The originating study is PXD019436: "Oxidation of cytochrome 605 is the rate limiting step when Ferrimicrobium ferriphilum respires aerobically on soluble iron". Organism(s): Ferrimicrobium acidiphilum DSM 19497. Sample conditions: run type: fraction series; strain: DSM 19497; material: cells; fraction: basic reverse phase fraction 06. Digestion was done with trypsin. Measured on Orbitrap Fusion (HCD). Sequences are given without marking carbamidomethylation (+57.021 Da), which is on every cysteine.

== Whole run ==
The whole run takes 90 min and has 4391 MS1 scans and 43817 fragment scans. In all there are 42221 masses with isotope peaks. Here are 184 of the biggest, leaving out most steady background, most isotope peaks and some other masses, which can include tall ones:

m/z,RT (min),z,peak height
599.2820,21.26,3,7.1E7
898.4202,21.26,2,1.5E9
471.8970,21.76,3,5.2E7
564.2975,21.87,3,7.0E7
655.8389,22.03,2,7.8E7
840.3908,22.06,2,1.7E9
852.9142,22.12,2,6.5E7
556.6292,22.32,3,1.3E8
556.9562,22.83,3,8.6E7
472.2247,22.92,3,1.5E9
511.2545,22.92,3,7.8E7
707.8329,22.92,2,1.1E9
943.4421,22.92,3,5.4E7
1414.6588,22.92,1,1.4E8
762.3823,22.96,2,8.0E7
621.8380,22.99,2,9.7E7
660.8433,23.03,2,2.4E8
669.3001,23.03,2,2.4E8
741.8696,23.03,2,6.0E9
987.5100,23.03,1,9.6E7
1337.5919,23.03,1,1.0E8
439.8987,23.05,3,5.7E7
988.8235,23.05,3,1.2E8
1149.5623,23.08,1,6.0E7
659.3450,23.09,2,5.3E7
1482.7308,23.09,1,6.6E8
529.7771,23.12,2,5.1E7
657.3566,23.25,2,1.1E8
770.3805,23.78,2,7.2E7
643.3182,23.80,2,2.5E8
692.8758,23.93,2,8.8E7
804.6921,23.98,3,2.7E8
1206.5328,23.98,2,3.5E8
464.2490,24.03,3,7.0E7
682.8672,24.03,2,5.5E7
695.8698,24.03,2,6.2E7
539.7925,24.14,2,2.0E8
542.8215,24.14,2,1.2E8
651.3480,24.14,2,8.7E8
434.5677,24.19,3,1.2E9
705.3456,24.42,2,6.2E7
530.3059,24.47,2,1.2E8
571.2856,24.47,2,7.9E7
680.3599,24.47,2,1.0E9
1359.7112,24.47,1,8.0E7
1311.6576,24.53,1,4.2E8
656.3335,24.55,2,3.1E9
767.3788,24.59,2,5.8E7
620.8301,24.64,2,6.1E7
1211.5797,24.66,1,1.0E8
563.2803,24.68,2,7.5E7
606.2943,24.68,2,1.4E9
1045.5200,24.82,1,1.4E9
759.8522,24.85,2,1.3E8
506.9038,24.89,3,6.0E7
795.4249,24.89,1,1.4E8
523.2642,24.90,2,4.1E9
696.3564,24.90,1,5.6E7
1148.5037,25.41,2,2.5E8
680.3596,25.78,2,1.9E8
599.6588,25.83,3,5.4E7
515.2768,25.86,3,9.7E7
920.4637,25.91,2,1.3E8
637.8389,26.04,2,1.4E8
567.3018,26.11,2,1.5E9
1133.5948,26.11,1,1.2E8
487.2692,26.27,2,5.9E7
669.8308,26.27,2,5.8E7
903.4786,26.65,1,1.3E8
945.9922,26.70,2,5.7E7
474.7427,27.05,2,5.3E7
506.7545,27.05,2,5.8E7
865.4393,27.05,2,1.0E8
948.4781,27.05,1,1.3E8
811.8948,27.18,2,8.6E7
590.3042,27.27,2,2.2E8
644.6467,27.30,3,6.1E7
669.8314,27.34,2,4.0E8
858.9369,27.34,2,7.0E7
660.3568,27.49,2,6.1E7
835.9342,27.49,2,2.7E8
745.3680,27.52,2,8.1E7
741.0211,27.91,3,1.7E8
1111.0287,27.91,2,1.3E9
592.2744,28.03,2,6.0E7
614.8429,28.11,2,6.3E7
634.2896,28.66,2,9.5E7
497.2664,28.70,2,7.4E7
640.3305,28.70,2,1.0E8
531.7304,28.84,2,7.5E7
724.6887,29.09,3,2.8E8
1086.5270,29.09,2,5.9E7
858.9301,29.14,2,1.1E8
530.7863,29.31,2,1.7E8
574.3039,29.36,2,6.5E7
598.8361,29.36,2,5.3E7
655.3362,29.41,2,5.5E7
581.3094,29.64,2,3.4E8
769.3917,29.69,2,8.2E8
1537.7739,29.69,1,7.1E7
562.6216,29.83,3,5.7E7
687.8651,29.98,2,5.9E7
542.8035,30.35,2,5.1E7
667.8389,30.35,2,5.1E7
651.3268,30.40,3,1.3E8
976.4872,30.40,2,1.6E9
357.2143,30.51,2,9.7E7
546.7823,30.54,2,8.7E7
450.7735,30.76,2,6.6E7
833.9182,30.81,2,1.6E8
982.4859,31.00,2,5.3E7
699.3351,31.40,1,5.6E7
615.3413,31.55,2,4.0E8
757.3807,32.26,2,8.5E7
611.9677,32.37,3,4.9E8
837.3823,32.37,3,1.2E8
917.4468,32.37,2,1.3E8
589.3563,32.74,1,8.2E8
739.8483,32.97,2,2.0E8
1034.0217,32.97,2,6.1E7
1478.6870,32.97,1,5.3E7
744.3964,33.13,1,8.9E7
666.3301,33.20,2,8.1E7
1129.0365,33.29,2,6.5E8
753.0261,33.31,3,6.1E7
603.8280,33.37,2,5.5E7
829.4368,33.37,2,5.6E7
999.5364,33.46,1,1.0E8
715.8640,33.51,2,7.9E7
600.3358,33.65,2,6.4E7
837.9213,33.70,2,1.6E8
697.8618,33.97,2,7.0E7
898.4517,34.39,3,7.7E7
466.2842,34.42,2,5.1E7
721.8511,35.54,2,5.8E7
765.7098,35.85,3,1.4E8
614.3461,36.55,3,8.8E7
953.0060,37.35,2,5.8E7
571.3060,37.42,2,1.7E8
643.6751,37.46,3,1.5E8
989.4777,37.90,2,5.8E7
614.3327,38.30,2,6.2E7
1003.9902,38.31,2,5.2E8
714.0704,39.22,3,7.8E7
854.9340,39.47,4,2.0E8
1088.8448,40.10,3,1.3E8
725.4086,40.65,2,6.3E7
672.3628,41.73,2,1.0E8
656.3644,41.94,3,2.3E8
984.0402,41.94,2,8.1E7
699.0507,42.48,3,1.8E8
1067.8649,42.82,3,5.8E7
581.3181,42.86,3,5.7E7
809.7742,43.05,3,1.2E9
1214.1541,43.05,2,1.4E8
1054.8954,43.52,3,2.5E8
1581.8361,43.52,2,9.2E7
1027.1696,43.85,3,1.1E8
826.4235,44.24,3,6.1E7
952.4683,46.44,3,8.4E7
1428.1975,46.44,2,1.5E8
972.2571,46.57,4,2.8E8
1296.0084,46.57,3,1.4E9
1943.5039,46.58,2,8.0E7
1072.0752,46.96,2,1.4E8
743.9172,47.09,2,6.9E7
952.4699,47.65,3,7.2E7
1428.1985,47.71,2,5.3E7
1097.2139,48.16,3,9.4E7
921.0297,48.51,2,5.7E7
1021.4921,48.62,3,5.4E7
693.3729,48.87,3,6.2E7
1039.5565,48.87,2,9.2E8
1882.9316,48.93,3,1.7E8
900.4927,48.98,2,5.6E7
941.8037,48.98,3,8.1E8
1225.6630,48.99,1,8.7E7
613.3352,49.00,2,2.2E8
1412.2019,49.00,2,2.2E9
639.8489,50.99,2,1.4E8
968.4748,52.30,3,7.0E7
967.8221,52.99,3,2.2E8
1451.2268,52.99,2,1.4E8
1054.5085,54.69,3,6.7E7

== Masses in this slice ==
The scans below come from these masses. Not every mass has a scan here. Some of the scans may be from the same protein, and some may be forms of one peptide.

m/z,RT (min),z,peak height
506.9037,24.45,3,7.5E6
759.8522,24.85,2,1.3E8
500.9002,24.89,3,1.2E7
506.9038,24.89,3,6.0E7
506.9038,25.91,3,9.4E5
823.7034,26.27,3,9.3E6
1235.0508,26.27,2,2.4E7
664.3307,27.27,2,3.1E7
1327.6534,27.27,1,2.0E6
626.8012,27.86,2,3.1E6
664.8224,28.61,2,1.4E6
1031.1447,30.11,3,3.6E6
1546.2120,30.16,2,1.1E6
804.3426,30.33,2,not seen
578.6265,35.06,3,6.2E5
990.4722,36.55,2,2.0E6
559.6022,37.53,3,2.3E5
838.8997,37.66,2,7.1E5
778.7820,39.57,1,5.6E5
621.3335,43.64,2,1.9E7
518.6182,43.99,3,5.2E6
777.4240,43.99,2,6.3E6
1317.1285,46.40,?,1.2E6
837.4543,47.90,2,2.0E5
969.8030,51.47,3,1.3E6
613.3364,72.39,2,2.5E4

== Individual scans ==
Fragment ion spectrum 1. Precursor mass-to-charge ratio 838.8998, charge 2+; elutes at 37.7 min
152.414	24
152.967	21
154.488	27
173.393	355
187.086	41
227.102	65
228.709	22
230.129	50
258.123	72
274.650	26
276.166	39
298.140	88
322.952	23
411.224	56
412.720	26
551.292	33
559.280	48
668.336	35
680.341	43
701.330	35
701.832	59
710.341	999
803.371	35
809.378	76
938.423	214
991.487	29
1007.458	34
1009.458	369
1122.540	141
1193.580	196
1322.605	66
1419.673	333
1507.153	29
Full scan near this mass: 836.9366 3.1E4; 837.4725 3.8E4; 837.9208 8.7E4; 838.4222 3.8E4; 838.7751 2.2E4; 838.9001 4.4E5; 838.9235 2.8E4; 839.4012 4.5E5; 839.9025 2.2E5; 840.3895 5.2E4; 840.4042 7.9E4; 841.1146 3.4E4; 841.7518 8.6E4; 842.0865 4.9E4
Potential peptides:
1) AWPEALAEEEFQTR (prob. 0.99)
Source protein: 6-aminohexanoate-cyclic-dimer hydrolase (nylA1, A0A0D8FVF4)
Explained peaks: 710.341 y12++, 1009.458 y8, 1419.673 y12, 938.423 y7, 1193.580 y10, 1122.540 y9, 298.140 internal PEA, 809.378 y6, 258.123 b2, 1322.605 y11, 227.102 internal PE, 701.832 y12-NH3++, 411.224 internal PEAL, 230.129 a2, 680.341 y5, 276.166 y2, 701.330 y12-H2O++, 803.371 y13++, 668.336 b6, 551.292 y4

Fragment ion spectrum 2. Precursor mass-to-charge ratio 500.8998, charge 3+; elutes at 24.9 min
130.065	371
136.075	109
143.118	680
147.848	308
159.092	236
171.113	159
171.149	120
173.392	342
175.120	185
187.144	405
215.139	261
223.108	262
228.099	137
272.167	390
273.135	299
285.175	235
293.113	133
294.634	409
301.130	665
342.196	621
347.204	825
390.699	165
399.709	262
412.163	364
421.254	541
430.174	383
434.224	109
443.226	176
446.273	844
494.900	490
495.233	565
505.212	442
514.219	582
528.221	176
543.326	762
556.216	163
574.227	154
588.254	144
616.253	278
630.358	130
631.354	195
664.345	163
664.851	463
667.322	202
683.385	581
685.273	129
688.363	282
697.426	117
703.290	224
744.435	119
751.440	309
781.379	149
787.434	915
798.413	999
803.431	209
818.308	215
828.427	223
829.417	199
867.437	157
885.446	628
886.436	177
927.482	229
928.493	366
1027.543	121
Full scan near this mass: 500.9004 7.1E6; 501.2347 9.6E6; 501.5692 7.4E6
Potential peptides:
1) HYEWSN[Ammonia-loss]GTPVTAR (prob. 0.75)
Source protein: Bacterial extracellular solute-binding protein (FEAC_09250, A0A0D8FVB3), if the peptide is right
Explained peaks: 798.413 y8, 446.273 y4, 347.204 y3, 543.326 y5, 301.130 b2, 885.446 y9, 342.196 y7-H2O++, 683.385 y7-H2O, 495.233 parent-H2O+++ 13C, 494.900 parent-H2O+++, 272.167 y5++, 430.174 b3, 412.163 b3-H2O, 273.135 a2, 616.253 b4, 399.709 y8++, 159.092 immonium W, 703.290 b5, 175.120 y1, 443.226 y9++, 528.221 b9++, 867.437 y9-H2O, 781.379 y8-NH3, 588.254 a4, 293.113 internal YE, 685.273 b5-H2O, 434.224 y9-H2O++, 136.075 immonium Y

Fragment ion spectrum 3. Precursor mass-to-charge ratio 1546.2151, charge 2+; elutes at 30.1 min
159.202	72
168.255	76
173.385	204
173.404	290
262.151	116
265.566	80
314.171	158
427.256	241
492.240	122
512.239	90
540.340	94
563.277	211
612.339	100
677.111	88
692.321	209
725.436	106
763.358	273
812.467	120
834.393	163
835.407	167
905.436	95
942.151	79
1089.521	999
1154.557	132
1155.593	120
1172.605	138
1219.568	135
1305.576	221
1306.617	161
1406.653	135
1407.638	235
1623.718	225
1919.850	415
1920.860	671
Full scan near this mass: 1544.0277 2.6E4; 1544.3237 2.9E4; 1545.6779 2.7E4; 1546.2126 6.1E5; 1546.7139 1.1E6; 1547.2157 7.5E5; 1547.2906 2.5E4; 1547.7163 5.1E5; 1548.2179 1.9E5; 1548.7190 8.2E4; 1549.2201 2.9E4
Potential peptides:
1) LAELIGQSGSSEPAESETSEPSAAAEATESR (prob. 0.99)
Source protein: Carbon monoxide dehydrogenase subunit G (CoxG) (FEAC_06330, A0A0D8FX17)
Explained peaks: 1089.521 y11, 1920.860 y19 13C, 1919.850 y19, 763.358 y7, 427.256 b4, 1305.576 y13, 563.277 y5, 692.321 y6, 834.393 y8, 314.171 b3, 1406.653 y14, 1154.557 b12-H2O, 492.240 y4, 262.151 y2, 905.436 y9, 540.340 b5

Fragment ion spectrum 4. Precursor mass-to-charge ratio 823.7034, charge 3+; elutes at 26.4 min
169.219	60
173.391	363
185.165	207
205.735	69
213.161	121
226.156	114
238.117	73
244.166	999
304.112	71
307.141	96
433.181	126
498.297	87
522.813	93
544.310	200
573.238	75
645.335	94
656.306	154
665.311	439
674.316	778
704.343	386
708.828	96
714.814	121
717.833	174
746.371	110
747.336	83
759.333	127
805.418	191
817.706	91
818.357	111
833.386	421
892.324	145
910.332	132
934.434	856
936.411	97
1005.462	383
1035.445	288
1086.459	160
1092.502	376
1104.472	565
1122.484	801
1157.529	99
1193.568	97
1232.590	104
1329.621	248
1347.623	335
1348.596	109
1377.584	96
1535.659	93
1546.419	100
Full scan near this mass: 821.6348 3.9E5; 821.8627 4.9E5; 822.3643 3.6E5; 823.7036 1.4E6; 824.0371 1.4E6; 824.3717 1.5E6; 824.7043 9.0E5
Potential peptides:
1) IVN[Deamidated]GIM[Oxidation]TCESPGTSATECGSGVPK (prob. 0.95)
Source protein: Bacterial extracellular solute-binding protein (FEAC_09250, A0A0D8FVB3)
Explained peaks: 244.166 y2, 934.434 y9, 1122.484 b10, 674.316 y14++, 1104.472 b10-H2O, 665.311 y14-H2O++, 833.386 y8, 704.343 y7, 1005.462 y10, 1092.502 y11, 1347.623 y14, 1035.445 b9, 1329.621 y14-H2O, 185.165 a2, 544.310 y6, 717.833 y15++, 213.161 b2, 226.156 y2-H2O, 746.371 b7, 1193.568 y12, 708.828 y15-H2O++, 645.335 b6, 1535.659 b15, 817.706 parent-H2O+++, 498.297 b5

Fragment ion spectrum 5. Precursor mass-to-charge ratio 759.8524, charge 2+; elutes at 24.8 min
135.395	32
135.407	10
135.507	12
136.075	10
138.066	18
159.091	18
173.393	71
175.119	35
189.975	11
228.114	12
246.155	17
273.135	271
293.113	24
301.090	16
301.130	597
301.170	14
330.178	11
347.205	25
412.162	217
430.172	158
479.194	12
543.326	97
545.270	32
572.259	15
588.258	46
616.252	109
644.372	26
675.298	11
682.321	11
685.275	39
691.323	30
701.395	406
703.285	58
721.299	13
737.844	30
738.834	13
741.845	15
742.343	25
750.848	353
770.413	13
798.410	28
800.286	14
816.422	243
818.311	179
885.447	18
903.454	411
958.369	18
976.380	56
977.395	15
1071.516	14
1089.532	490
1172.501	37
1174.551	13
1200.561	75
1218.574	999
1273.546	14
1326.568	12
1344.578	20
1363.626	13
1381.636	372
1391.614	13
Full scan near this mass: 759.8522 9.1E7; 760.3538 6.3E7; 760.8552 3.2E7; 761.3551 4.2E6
Potential peptides:
1) HYEWSN[Deamidated]GTPVTAR (prob. 0.99)
Source protein: Bacterial extracellular solute-binding protein (FEAC_09250, A0A0D8FVB3)
Explained peaks: 1218.574 y11, 301.130 b2, 1089.532 y10, 903.454 y9, 701.395 y7, 1381.636 y12, 750.848 parent-H2O++, 273.135 a2, 816.422 y8, 412.162 b3-H2O, 818.311 b6, 430.172 b3, 616.252 b4, 543.326 y5, 1200.561 y11-H2O, 703.285 b5, 976.380 b8, 588.258 a4, 685.275 b5-H2O, 1172.501 b10, 175.119 y1, 545.270 y10++, 691.323 y12++, 798.410 y8-H2O, 644.372 y6, 347.205 y3, 293.113 internal YE, 1344.578 b12, 885.447 y9-H2O, 159.091 immonium W, 958.369 b8-H2O, 246.155 y2, 1273.546 b11, 1071.516 y10-H2O, 1363.626 y12-H2O, 479.194 internal YEW, 1326.568 b12-H2O, 682.321 y12-H2O++, 330.178 y3-NH3, 136.075 immonium Y

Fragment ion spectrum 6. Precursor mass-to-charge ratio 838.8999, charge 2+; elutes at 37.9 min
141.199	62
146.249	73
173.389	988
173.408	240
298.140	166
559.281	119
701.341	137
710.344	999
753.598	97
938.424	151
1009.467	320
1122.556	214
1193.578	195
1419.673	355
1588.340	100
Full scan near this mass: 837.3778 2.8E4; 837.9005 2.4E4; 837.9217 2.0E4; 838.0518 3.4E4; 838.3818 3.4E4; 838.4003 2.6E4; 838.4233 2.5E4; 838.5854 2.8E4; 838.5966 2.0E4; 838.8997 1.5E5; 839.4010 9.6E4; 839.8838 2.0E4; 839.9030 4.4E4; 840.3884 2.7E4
The same precursor as scan 1 and at about the same time. Shared peaks include that scan's y7, y8, y9, y10, y12 and y12++.
Potential peptides:
1) AWPEALAEEEFQTR (prob. 0.90)
Source protein: 6-aminohexanoate-cyclic-dimer hydrolase (nylA1, A0A0D8FVF4)
Explained peaks: 710.344 y12++, 1419.673 y12, 1009.467 y8, 1122.556 y9, 1193.578 y10, 298.140 internal PEA, 938.424 y7, 701.341 y12-H2O++

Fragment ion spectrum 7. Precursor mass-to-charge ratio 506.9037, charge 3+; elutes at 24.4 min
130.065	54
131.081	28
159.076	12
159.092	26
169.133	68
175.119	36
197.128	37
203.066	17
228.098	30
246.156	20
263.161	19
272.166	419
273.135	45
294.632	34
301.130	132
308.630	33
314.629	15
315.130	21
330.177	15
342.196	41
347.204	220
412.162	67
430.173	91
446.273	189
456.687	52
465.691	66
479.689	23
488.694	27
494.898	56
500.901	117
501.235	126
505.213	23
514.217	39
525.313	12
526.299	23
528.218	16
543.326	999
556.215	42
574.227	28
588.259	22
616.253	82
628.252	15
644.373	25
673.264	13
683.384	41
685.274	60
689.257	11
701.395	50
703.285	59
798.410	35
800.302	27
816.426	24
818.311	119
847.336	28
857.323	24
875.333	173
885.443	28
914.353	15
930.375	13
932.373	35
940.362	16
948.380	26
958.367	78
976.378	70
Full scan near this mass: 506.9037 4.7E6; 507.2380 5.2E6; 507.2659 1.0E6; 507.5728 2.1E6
Same neutral mass as scan 5, at another charge and at about the same time. The peaks in common include scan 5's b8, y1, y2, y3, y5, y6, y7 and y8.
Potential peptides:
1) HYEWSN[Deamidated]GTPVTAR (prob. 0.99)
Source protein: Bacterial extracellular solute-binding protein (FEAC_09250, A0A0D8FVB3)
Explained peaks: 543.326 y5, 272.166 y5++, 347.204 y3, 446.273 y4, 875.333 b7, 301.130 b2, 501.235 parent-H2O+++ 13C, 818.311 b6, 500.901 parent-H2O+++, 430.173 b3, 616.253 b4, 958.367 b8-H2O, 976.378 b8, 169.133 internal PV-CO, 412.162 b3-H2O, 685.274 b5-H2O, 703.285 b5, 701.395 y7, 273.135 a2, 342.196 y7-H2O++, 683.384 y7-H2O, 197.128 internal PV, 175.119 y1, 798.410 y8-H2O, 308.630 b4++, 847.336 a7, 131.081 internal GT-CO, 885.443 y9-H2O, 800.302 b6-H2O, 488.694 b8++, 948.380 a8, 159.092 immonium W, 644.373 y6, 816.426 y8, 857.323 b7-H2O, 526.299 y5-NH3, 479.689 b8-H2O++, 588.259 a4, 246.156 y2, 263.161 y5-H2O++, 203.066 internal SN[Deamidated], 528.218 b9-H2O++, 330.177 y3-NH3, 159.076 internal GT, 525.313 y5-H2O

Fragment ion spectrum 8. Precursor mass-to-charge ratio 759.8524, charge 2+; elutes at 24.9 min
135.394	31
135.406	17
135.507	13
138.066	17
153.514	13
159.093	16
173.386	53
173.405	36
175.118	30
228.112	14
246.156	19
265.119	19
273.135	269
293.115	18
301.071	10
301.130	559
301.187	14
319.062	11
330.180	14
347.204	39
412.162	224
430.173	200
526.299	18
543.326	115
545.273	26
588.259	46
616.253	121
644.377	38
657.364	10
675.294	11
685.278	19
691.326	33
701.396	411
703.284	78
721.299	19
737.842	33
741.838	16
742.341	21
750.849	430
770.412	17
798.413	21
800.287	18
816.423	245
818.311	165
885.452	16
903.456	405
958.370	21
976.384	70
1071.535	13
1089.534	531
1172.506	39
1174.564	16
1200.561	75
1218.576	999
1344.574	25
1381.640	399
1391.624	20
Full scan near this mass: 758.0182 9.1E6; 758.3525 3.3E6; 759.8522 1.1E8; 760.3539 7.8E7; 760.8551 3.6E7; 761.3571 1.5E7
The same precursor as scan 5 and at about the same time. The peaks in common include scan 5's y7, y8, y9, y10, y10++, y11, y12 and y12++.
Potential peptides:
1) HYEWSN[Deamidated]GTPVTAR (prob. 0.99)
Source protein: Bacterial extracellular solute-binding protein (FEAC_09250, A0A0D8FVB3)
Explained peaks: 1218.576 y11, 301.130 b2, 1089.534 y10, 750.849 parent-H2O++, 701.396 y7, 903.456 y9, 1381.640 y12, 273.135 a2, 816.423 y8, 412.162 b3-H2O, 430.173 b3, 818.311 b6, 616.253 b4, 543.326 y5, 703.284 b5, 1200.561 y11-H2O, 976.384 b8, 588.259 a4, 1172.506 b10, 347.204 y3, 644.377 y6, 691.326 y12++, 175.118 y1, 545.273 y10++, 958.370 b8-H2O, 798.413 y8-H2O, 265.119 internal YE-CO, 685.278 b5-H2O, 246.156 y2, 293.115 internal YE, 526.299 y5-NH3, 159.093 immonium W, 885.452 y9-H2O, 330.180 y3-NH3, 675.294 a5

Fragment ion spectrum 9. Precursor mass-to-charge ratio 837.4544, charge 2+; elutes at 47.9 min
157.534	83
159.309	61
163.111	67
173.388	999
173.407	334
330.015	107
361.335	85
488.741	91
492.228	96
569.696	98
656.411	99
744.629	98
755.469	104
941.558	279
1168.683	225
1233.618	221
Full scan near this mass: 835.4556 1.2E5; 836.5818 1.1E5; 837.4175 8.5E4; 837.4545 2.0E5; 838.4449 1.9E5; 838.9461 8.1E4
Potential peptides:
1) AFASEGGLWVALLSPR (prob. 0.90)
Source protein: Phosphoserine aminotransferase (serC, A0A0D8FYL1)
Explained peaks: 941.558 y8, 1168.683 y11, 755.469 y7, 656.411 y6

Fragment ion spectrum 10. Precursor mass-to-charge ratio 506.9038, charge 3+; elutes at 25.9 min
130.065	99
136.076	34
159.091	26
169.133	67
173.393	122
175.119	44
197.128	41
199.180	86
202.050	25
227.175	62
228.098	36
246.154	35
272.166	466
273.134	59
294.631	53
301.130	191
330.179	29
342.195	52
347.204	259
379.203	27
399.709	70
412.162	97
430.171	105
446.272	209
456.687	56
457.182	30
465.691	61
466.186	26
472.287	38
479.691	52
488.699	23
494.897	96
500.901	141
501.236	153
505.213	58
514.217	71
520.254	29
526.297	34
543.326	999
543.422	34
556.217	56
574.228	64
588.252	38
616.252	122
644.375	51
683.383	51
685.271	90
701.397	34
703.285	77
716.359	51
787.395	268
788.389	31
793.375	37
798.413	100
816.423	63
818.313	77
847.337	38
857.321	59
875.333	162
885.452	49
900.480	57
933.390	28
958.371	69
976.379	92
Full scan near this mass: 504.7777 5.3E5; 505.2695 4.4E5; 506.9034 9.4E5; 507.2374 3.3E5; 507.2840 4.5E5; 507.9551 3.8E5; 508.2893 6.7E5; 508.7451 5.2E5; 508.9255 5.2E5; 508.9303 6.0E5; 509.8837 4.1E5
Same precursor as scan 7. Shared peaks include that scan's y2, y3, y4, y5, y5++, y6, y7 and y8.
Potential peptides:
1) HYEWSN[Deamidated]GTPVTAR (prob. 0.99)
Source protein: Bacterial extracellular solute-binding protein (FEAC_09250, A0A0D8FVB3)
Explained peaks: 543.326 y5, 272.166 y5++, 347.204 y3, 446.272 y4, 301.130 b2, 875.333 b7, 501.236 parent-H2O+++ 13C, 500.901 parent-H2O+++, 616.252 b4, 430.171 b3, 798.413 y8-H2O, 412.162 b3-H2O, 976.379 b8, 685.271 b5-H2O, 703.285 b5, 818.313 b6, 399.709 y8-H2O++, 958.371 b8-H2O, 169.133 internal PV-CO, 816.423 y8, 273.134 a2, 857.321 b7-H2O, 479.691 b8-H2O++, 342.195 y7-H2O++, 644.375 y6, 683.383 y7-H2O, 885.452 y9-H2O, 175.119 y1, 197.128 internal PV, 847.337 a7, 246.154 y2, 701.397 y7, 136.076 immonium Y, 526.297 y5-NH3, 330.179 y3-NH3, 159.091 immonium W, 488.699 b8++

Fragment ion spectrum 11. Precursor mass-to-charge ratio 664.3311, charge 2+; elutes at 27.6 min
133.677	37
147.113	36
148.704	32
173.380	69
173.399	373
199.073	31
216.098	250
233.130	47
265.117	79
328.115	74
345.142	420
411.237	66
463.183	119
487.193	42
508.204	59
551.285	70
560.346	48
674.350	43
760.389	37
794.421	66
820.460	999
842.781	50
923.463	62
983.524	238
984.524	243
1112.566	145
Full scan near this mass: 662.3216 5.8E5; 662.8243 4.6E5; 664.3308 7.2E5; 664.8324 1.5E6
Potential peptides:
1) TNQ[Deamidated]YPYSIAAAK (prob. 0.90)
Source protein: Bacterial extracellular solute-binding protein (FEAC_09250, A0A0D8FVB3)
Explained peaks: 820.460 y8, 345.142 b3, 216.098 b2, 984.524 y9 13C, 983.524 y9, 1112.566 y10, 328.115 b3-NH3, 508.204 b4, 560.346 y6, 147.113 y1, 199.073 b2-NH3

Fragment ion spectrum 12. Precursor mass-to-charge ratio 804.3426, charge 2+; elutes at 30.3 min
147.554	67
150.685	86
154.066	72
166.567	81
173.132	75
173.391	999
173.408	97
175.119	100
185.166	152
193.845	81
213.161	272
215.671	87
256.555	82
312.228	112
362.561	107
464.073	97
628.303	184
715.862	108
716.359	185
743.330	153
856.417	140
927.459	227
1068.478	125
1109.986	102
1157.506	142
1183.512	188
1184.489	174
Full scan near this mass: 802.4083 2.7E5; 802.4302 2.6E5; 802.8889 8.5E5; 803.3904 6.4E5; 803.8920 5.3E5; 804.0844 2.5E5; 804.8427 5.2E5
Potential peptides:
1) TSDFDDALDAMHNR (prob. 0.90)
Source protein: Glycogen synthase (FEAC_00820, A0A0D8FXZ3)
Explained peaks: 927.459 y8, 628.303 y5, 743.330 y6, 1157.506 y10, 856.417 y7, 175.119 y1

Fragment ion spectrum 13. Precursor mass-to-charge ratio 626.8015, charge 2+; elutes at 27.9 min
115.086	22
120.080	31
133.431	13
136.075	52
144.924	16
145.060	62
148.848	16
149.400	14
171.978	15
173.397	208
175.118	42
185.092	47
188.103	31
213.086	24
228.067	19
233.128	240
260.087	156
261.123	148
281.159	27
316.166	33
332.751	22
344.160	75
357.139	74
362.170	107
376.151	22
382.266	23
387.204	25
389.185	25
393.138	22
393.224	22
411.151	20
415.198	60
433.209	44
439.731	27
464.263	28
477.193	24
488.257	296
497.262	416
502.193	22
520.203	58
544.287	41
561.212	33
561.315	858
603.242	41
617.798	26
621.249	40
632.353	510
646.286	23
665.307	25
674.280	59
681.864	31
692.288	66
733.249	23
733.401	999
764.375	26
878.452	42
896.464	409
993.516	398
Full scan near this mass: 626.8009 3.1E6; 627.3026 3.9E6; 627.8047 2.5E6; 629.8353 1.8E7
Potential peptides:
1) SGDPYTAPAFAR (prob. 0.99)
Source protein: 6-aminohexanoate-cyclic-dimer hydrolase (nylA1, A0A0D8FVF4)
Explained peaks: 733.401 y7, 561.315 y5, 632.353 y6, 497.262 y9++, 896.464 y8, 993.516 y9, 488.257 y9-H2O++, 233.128 internal PY-CO, 260.087 b3, 261.123 internal PY, 362.170 internal PYT, 344.160 internal PYT-H2O, 357.139 b4, 692.288 b7, 145.060 b2, 674.280 b7-H2O, 520.203 b5, 136.075 immonium Y, 185.092 internal DP-CO, 433.209 internal PYTA, 878.452 y8-H2O, 175.118 y1, 603.242 b6-H2O, 544.287 y5-NH3, 621.249 b6, 316.166 internal PAF, 120.080 immonium F, 464.263 y4, 439.731 y8-H2O++, 617.798 parent-H2O++, 387.204 internal APAF, 213.086 internal DP, 502.193 b5-H2O, 376.151 internal DPY, 393.224 y3

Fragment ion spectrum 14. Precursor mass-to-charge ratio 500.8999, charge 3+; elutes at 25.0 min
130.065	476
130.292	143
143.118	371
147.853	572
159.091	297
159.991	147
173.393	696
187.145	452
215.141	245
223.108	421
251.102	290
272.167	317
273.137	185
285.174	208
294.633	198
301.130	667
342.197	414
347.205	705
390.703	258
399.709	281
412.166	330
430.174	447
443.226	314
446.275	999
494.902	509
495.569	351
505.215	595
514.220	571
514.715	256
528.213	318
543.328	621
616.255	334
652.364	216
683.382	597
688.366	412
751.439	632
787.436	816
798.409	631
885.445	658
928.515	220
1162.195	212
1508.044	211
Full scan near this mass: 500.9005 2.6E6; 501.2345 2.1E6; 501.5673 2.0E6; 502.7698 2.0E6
Relative to scan 7, the neutral mass is about 18.01 Da lighter. Shared peaks include that scan's b2, b3, b4, y3, y4, y5 and y5++. Shifted by that mass: that scan's y8 to 798.409.
Potential peptides:
1) HYEWSN[Ammonia-loss]GTPVTAR (prob. 0.75)
Source protein: Bacterial extracellular solute-binding protein (FEAC_09250, A0A0D8FVB3), if the peptide is right
Explained peaks: 446.275 y4, 347.205 y3, 301.130 b2, 885.445 y9, 798.409 y8, 543.328 y5, 683.382 y7-H2O, 494.902 parent-H2O+++, 430.174 b3, 342.197 y7-H2O++, 616.255 b4, 412.166 b3-H2O, 528.213 b9++, 272.167 y5++, 443.226 y9++, 159.091 immonium W, 399.709 y8++, 390.703 y8-H2O++, 273.137 a2

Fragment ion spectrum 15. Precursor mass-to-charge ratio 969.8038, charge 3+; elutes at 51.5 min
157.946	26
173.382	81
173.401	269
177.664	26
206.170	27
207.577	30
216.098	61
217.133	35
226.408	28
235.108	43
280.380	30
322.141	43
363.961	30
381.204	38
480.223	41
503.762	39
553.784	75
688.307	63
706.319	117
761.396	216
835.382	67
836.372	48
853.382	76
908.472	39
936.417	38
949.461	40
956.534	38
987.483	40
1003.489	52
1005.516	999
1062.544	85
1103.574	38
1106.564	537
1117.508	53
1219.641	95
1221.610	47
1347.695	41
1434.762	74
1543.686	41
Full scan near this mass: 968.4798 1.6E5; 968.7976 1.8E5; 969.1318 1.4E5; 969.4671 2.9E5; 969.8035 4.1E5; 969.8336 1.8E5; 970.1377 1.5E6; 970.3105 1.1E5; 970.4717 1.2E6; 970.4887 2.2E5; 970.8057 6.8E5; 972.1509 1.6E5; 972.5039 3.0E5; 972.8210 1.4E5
Potential peptides:
1) AYSPTWFTYNELSQITPFPIAW[Trp->Kynurenin]DR (prob. 0.85)
Source protein: Bacterial extracellular solute-binding protein (FEAC_09250, A0A0D8FVB3)
Explained peaks: 1005.516 y8, 1106.564 y9, 761.396 y6, 706.319 b6, 1219.641 y10, 853.382 b7, 553.784 y9++, 1434.762 y12, 835.382 b7-H2O, 688.307 b6-H2O, 216.098 internal SQ, 1117.508 b9, 322.141 b3, 235.108 b2, 480.223 y3, 1347.695 y11, 1543.686 b13-NH3, 908.472 y7, 381.204 y6++, 936.417 b8-H2O

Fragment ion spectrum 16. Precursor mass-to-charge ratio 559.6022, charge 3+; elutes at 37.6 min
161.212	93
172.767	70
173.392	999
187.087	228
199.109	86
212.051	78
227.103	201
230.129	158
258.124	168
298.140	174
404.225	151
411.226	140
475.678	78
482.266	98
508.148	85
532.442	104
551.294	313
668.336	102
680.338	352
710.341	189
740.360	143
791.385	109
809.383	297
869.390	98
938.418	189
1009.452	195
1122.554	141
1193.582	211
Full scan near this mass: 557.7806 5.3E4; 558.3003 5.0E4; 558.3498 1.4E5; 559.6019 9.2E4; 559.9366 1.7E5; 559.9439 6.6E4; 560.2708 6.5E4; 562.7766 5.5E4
The same neutral mass as scan 1, at another charge and at about the same time. Recurring here: scan 1's y4, y5, y6, y7, y8, y9, y10 and y12++.
Potential peptides:
1) AWPEALAEEEFQTR (prob. 0.99)
Source protein: 6-aminohexanoate-cyclic-dimer hydrolase (nylA1, A0A0D8FVF4)
Explained peaks: 680.338 y5, 551.294 y4, 809.383 y6, 1193.582 y10, 227.103 internal PE, 1009.452 y8, 710.341 y12++, 938.418 y7, 298.140 internal PEA, 258.124 b2, 230.129 a2, 404.225 y3, 1122.554 y9, 411.226 internal PEAL, 668.336 b6, 199.109 internal PE-CO

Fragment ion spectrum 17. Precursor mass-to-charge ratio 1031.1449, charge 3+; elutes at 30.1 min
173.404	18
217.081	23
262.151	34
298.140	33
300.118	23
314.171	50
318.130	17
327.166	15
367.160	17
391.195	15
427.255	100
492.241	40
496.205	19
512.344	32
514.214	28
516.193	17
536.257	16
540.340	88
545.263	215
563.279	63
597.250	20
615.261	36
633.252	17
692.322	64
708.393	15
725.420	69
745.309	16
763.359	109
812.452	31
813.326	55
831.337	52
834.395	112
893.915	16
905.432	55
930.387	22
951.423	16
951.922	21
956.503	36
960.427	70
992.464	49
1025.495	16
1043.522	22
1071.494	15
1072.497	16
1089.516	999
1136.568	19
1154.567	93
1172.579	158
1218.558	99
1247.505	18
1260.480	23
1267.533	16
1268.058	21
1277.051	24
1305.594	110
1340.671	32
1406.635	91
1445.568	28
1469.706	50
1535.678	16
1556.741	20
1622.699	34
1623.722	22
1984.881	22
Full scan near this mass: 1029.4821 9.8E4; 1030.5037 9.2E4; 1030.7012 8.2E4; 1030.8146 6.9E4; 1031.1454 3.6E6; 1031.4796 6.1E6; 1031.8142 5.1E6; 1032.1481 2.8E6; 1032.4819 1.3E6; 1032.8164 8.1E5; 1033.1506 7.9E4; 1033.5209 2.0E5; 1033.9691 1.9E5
Same neutral mass as scan 3, in a different charge state and at about the same time. The peaks in common include scan 3's y5, y6, y7, y8, y9, y11, y13 and y14.
Potential peptides:
1) LAELIGQSGSSEPAESETSEPSAAAEATESR (prob. 0.99)
Source protein: Carbon monoxide dehydrogenase subunit G (CoxG) (FEAC_06330, A0A0D8FX17)
Explained peaks: 1089.516 y11, 545.263 y11++, 1172.579 b12, 834.395 y8, 1305.594 y13, 763.359 y7, 427.255 b4, 1218.558 y12, 1154.567 b12-H2O, 1406.635 y14, 540.340 b5, 960.427 y19++, 725.420 b7, 692.322 y6, 563.279 y5, 905.432 y9, 314.171 b3, 1469.706 b15, 992.464 y10, 492.241 y4, 956.503 b10, 615.261 internal PAESET, 262.151 y2, 298.140 internal EPA, 512.344 a5, 1340.671 b14, 812.452 b8, 514.214 internal PAESE, 300.118 internal SET-H2O, 217.081 internal SE, 1984.881 b20-H2O, 951.922 y19-NH3++, 1556.741 b16, 318.130 internal SET, 1267.533 y26-H2O++, 951.423 y19-H2O++, 1072.497 y11-NH3, 1535.678 y15, 536.257 y11-H2O++, 327.166 internal PSAA, 708.393 b7-NH3, 391.195 y3

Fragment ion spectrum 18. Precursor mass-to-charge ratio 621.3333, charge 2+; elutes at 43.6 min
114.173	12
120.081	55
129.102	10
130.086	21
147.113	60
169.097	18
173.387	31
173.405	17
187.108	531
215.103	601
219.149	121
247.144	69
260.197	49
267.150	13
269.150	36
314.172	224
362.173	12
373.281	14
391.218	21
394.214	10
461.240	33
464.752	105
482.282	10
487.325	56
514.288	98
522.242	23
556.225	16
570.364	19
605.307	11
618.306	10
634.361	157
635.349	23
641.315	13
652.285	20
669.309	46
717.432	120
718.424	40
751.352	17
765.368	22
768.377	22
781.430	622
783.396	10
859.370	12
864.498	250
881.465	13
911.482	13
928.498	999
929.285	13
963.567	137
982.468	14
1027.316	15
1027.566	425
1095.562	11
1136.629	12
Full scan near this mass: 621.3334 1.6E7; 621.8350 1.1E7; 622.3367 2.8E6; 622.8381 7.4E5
Potential peptides:
1) DVVFFM[Oxidation]NLLK (prob. 0.99)
Source protein: Bacterial extracellular solute-binding protein (FEAC_09250, A0A0D8FVB3)
Explained peaks: 928.498 y7, 781.430 y6, 215.103 b2, 187.108 a2, 1027.566 y8, 864.498 y7-CH4SO, 314.172 b3, 634.361 y5, 963.567 y8-CH4SO, 219.149 internal VF-CO, 717.432 y6-CH4SO, 464.752 y7++, 514.288 y8++, 247.144 internal VF, 147.113 y1, 487.325 y4, 120.081 immonium F, 260.197 y2, 461.240 b4, 522.242 internal FM[Oxidation]NL, 391.218 y6++, 130.086 y1-NH3, 570.364 y5-CH4SO, 556.225 internal FFM[Oxidation]N, 982.468 b8, 373.281 y3, 1095.562 b9, 129.102 y1-H2O, 394.214 internal VFF

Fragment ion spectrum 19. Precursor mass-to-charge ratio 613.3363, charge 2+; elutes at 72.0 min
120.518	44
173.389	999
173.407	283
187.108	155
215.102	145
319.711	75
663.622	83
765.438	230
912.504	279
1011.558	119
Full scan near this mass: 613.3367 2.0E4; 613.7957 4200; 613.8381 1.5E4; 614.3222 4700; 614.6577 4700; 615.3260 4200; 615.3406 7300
Relative to scan 18, this peptide measures about 15.99 Da lighter. The peaks in common include that scan's b2. Shifted by that mass: that scan's y6 to 765.438, y7 to 912.504, y8 to 1011.558.
Potential peptides:
1) DVVFFMNLLK (prob. 0.90)
Source protein: Bacterial extracellular solute-binding protein (FEAC_09250, A0A0D8FVB3)
Explained peaks: 912.504 y7, 765.438 y6, 187.108 a2, 215.102 b2, 1011.558 y8

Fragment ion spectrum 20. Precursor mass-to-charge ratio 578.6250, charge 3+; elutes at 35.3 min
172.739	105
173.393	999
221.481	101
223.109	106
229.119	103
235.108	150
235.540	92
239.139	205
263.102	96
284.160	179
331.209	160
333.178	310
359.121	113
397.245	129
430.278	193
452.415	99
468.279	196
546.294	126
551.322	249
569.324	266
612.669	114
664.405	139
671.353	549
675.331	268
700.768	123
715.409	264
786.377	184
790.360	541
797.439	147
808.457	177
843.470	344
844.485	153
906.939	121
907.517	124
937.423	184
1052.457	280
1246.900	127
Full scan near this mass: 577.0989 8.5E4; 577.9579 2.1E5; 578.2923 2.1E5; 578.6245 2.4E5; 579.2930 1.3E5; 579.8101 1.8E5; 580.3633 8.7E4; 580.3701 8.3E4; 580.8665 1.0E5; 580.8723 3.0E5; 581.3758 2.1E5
Potential peptides:
1) SPVIATIDFDENVDAK (prob. 0.99)
Source protein: Phosphoserine aminotransferase (serC, A0A0D8FYL1)
Explained peaks: 790.360 y7, 333.178 y3, 1052.457 y9, 675.331 y6, 569.324 b6, 551.322 b6-H2O, 468.279 b5, 937.423 y8, 284.160 b3, 797.439 b8, 664.405 b7-H2O, 397.245 b4, 546.294 y5, 359.121 internal DEN

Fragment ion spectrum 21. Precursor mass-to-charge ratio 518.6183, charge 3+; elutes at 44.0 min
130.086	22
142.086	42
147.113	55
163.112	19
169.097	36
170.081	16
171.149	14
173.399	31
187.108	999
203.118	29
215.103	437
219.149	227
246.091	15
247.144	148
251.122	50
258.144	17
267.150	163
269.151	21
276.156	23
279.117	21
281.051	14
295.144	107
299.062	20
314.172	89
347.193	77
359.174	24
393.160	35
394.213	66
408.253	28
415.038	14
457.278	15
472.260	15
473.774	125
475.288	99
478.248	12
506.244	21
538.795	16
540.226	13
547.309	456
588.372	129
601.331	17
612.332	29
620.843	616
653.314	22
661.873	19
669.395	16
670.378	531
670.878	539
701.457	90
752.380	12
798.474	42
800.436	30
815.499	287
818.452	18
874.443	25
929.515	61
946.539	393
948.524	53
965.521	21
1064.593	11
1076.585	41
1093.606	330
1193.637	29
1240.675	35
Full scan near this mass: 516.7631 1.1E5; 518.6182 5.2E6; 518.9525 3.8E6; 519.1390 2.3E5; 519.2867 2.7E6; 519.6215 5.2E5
Against scan 19, this peptide measures about 328.18 Da heavier. Recurring here: scan 19's b2. Moved by the same mass: that scan's y6 to 1093.606 (y9 here), y7 to 1240.675 (y10 here).
Potential peptides:
1) DVVFFMNLLKAEK (prob. 0.99)
Source protein: Bacterial extracellular solute-binding protein (FEAC_09250, A0A0D8FVB3)
Explained peaks: 187.108 a2, 620.843 y10++, 670.878 y11++ 13C, 670.378 y11++, 547.309 y9++, 215.103 b2, 946.539 y8, 1093.606 y9, 815.499 y7, 219.149 internal VF-CO, 267.150 internal FF-CO, 247.144 internal VF, 588.372 y5, 473.774 y8++, 295.144 internal FF, 475.288 y4, 701.457 y6, 314.172 b3, 347.193 y3, 394.213 internal VFF, 929.515 y8-NH3, 147.113 y1, 251.122 internal FM-CO, 798.474 y7-NH3, 1076.585 y9-NH3, 1240.675 y10, 393.160 internal FMN, 612.332 y10-NH3++, 408.253 y7++, 359.174 internal MNL, 276.156 y2, 130.086 y1-NH3, 506.244 internal FMNL, 279.117 internal FM, 258.144 y2-H2O, 538.795 y9-NH3++, 472.260 internal MNLL, 246.091 internal MN, 457.278 y4-H2O, 540.226 internal FFMN

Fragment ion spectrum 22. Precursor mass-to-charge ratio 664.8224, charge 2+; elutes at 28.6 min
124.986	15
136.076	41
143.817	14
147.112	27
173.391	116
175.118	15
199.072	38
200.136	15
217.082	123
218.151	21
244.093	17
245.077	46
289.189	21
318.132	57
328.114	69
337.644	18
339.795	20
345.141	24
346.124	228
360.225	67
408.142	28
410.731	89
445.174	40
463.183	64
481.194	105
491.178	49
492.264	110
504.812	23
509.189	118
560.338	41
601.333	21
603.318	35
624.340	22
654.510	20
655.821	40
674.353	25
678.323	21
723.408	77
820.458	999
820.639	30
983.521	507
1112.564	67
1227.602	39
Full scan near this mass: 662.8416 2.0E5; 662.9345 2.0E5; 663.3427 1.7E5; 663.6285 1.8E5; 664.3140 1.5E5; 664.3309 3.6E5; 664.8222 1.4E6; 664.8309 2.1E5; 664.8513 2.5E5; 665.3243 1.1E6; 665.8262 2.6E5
Compared with scan 11, this peptide measures about 0.98 Da heavier. Recurring here: scan 11's y1, y6, y8, y9 and y10. Moved by the same mass: scan 11's b2 to 217.082, b3 to 346.124, b4 to 509.189.
Potential peptides:
1) TN[Deamidated]Q[Deamidated]YPYSIAAAK (prob. 0.98)
Source protein: Bacterial extracellular solute-binding protein (FEAC_09250, A0A0D8FVB3)
Explained peaks: 820.458 y8, 983.521 y9, 346.124 b3, 217.082 b2, 509.189 b4, 492.264 y9++, 481.194 a4, 410.731 y8++, 723.408 y7, 328.114 b3-H2O, 360.225 y4, 1112.564 y10, 318.132 a3, 491.178 b4-H2O, 245.077 internal N[Deamidated]Q[Deamidated], 136.076 immonium Y, 560.338 y6, 655.821 parent-H2O++, 1227.602 y11, 199.072 b2-H2O, 603.318 internal PYSIAA, 408.142 internal N[Deamidated]Q[Deamidated]Y, 147.112 y1, 289.189 y3, 218.151 y2

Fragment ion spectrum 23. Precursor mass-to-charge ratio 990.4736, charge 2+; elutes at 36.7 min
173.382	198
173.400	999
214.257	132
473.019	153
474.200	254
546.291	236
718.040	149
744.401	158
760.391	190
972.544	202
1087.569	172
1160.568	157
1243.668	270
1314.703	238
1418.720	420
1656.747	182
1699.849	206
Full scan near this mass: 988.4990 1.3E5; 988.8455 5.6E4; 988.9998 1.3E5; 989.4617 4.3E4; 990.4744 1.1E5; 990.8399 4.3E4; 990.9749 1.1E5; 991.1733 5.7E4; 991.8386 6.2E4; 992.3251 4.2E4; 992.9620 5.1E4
Potential peptides:
1) MDYQQAGVDLVNAEEAVK (prob. 0.90)
Source protein: Phosphoribosylformylglycinamidine cyclo-ligase (purM, A0A0D8FWI1)
Explained peaks: 1243.668 y12, 1314.703 y13, 972.544 y9, 760.391 y7, 1087.569 y10

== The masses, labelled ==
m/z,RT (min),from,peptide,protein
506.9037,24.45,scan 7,HYEWSN[Deamidated]GTPVTAR,Bacterial extracellular solute-binding protein (A0A0D8FVB3)
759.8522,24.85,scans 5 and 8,HYEWSN[Deamidated]GTPVTAR,Bacterial extracellular solute-binding protein (A0A0D8FVB3)
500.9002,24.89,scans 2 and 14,HYEWSN[Ammonia-loss]GTPVTAR (uncertain),"Bacterial extracellular solute-binding protein (A0A0D8FVB3), if the peptide is right"
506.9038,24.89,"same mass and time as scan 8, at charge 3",HYEWSN[Deamidated]GTPVTAR,Bacterial extracellular solute-binding protein (A0A0D8FVB3)
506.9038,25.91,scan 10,HYEWSN[Deamidated]GTPVTAR,Bacterial extracellular solute-binding protein (A0A0D8FVB3)
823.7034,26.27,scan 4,IVN[Deamidated]GIM[Oxidation]TCESPGTSATECGSGVPK,Bacterial extracellular solute-binding protein (A0A0D8FVB3)
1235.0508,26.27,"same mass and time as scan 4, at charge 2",IVN[Deamidated]GIM[Oxidation]TCESPGTSATECGSGVPK,Bacterial extracellular solute-binding protein (A0A0D8FVB3)
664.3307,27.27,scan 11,TNQ[Deamidated]YPYSIAAAK,Bacterial extracellular solute-binding protein (A0A0D8FVB3)
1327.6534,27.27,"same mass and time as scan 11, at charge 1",TNQ[Deamidated]YPYSIAAAK,Bacterial extracellular solute-binding protein (A0A0D8FVB3)
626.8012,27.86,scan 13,SGDPYTAPAFAR,nylA1
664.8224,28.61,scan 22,TN[Deamidated]Q[Deamidated]YPYSIAAAK,Bacterial extracellular solute-binding protein (A0A0D8FVB3)
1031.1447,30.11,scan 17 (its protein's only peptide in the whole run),LAELIGQSGSSEPAESETSEPSAAAEATESR,Carbon monoxide dehydrogenase subunit G (CoxG) (A0A0D8FX17) (rests on one peptide)
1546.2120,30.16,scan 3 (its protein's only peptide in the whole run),LAELIGQSGSSEPAESETSEPSAAAEATESR,Carbon monoxide dehydrogenase subunit G (CoxG) (A0A0D8FX17) (rests on one peptide)
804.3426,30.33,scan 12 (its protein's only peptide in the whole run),TSDFDDALDAMHNR,Glycogen synthase (A0A0D8FXZ3) (rests on one peptide)
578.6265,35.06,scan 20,SPVIATIDFDENVDAK,serC
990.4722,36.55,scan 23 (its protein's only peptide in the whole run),MDYQQAGVDLVNAEEAVK,purM (rests on one peptide)
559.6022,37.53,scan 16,AWPEALAEEEFQTR,nylA1
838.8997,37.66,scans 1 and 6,AWPEALAEEEFQTR,nylA1
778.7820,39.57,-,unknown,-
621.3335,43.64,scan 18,DVVFFM[Oxidation]NLLK,Bacterial extracellular solute-binding protein (A0A0D8FVB3)
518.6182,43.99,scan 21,DVVFFMNLLKAEK,Bacterial extracellular solute-binding protein (A0A0D8FVB3)
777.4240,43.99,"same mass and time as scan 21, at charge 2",DVVFFMNLLKAEK,Bacterial extracellular solute-binding protein (A0A0D8FVB3)
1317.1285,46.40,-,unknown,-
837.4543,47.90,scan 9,AFASEGGLWVALLSPR,serC
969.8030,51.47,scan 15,AYSPTWFTYNELSQITPFPIAW[Trp->Kynurenin]DR,Bacterial extracellular solute-binding protein (A0A0D8FVB3)
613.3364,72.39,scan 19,DVVFFMNLLK,Bacterial extracellular solute-binding protein (A0A0D8FVB3)

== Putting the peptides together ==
- Scans 1, 6, 13 and 16: 2 peptides of 6-aminohexanoate-cyclic-dimer hydrolase (nylA1, A0A0D8FVF4). These scans cover residues 232-243 and 296-309 of its 482 residues.
- Scans 4, 5, 7, 8, 10, 11, 15, 18, 19, 21 and 22: 6 peptides of Bacterial extracellular solute-binding protein (FEAC_09250, A0A0D8FVB3). These scans cover residues 118-143, 176-199, 400-411 and 421-444 of its 612 residues. Scans 2 and 14 may belong here too.
- Scans 9 and 20: 2 peptides of Phosphoserine aminotransferase (serC, A0A0D8FYL1). These scans cover residues 198-213 and 306-321 of its 373 residues.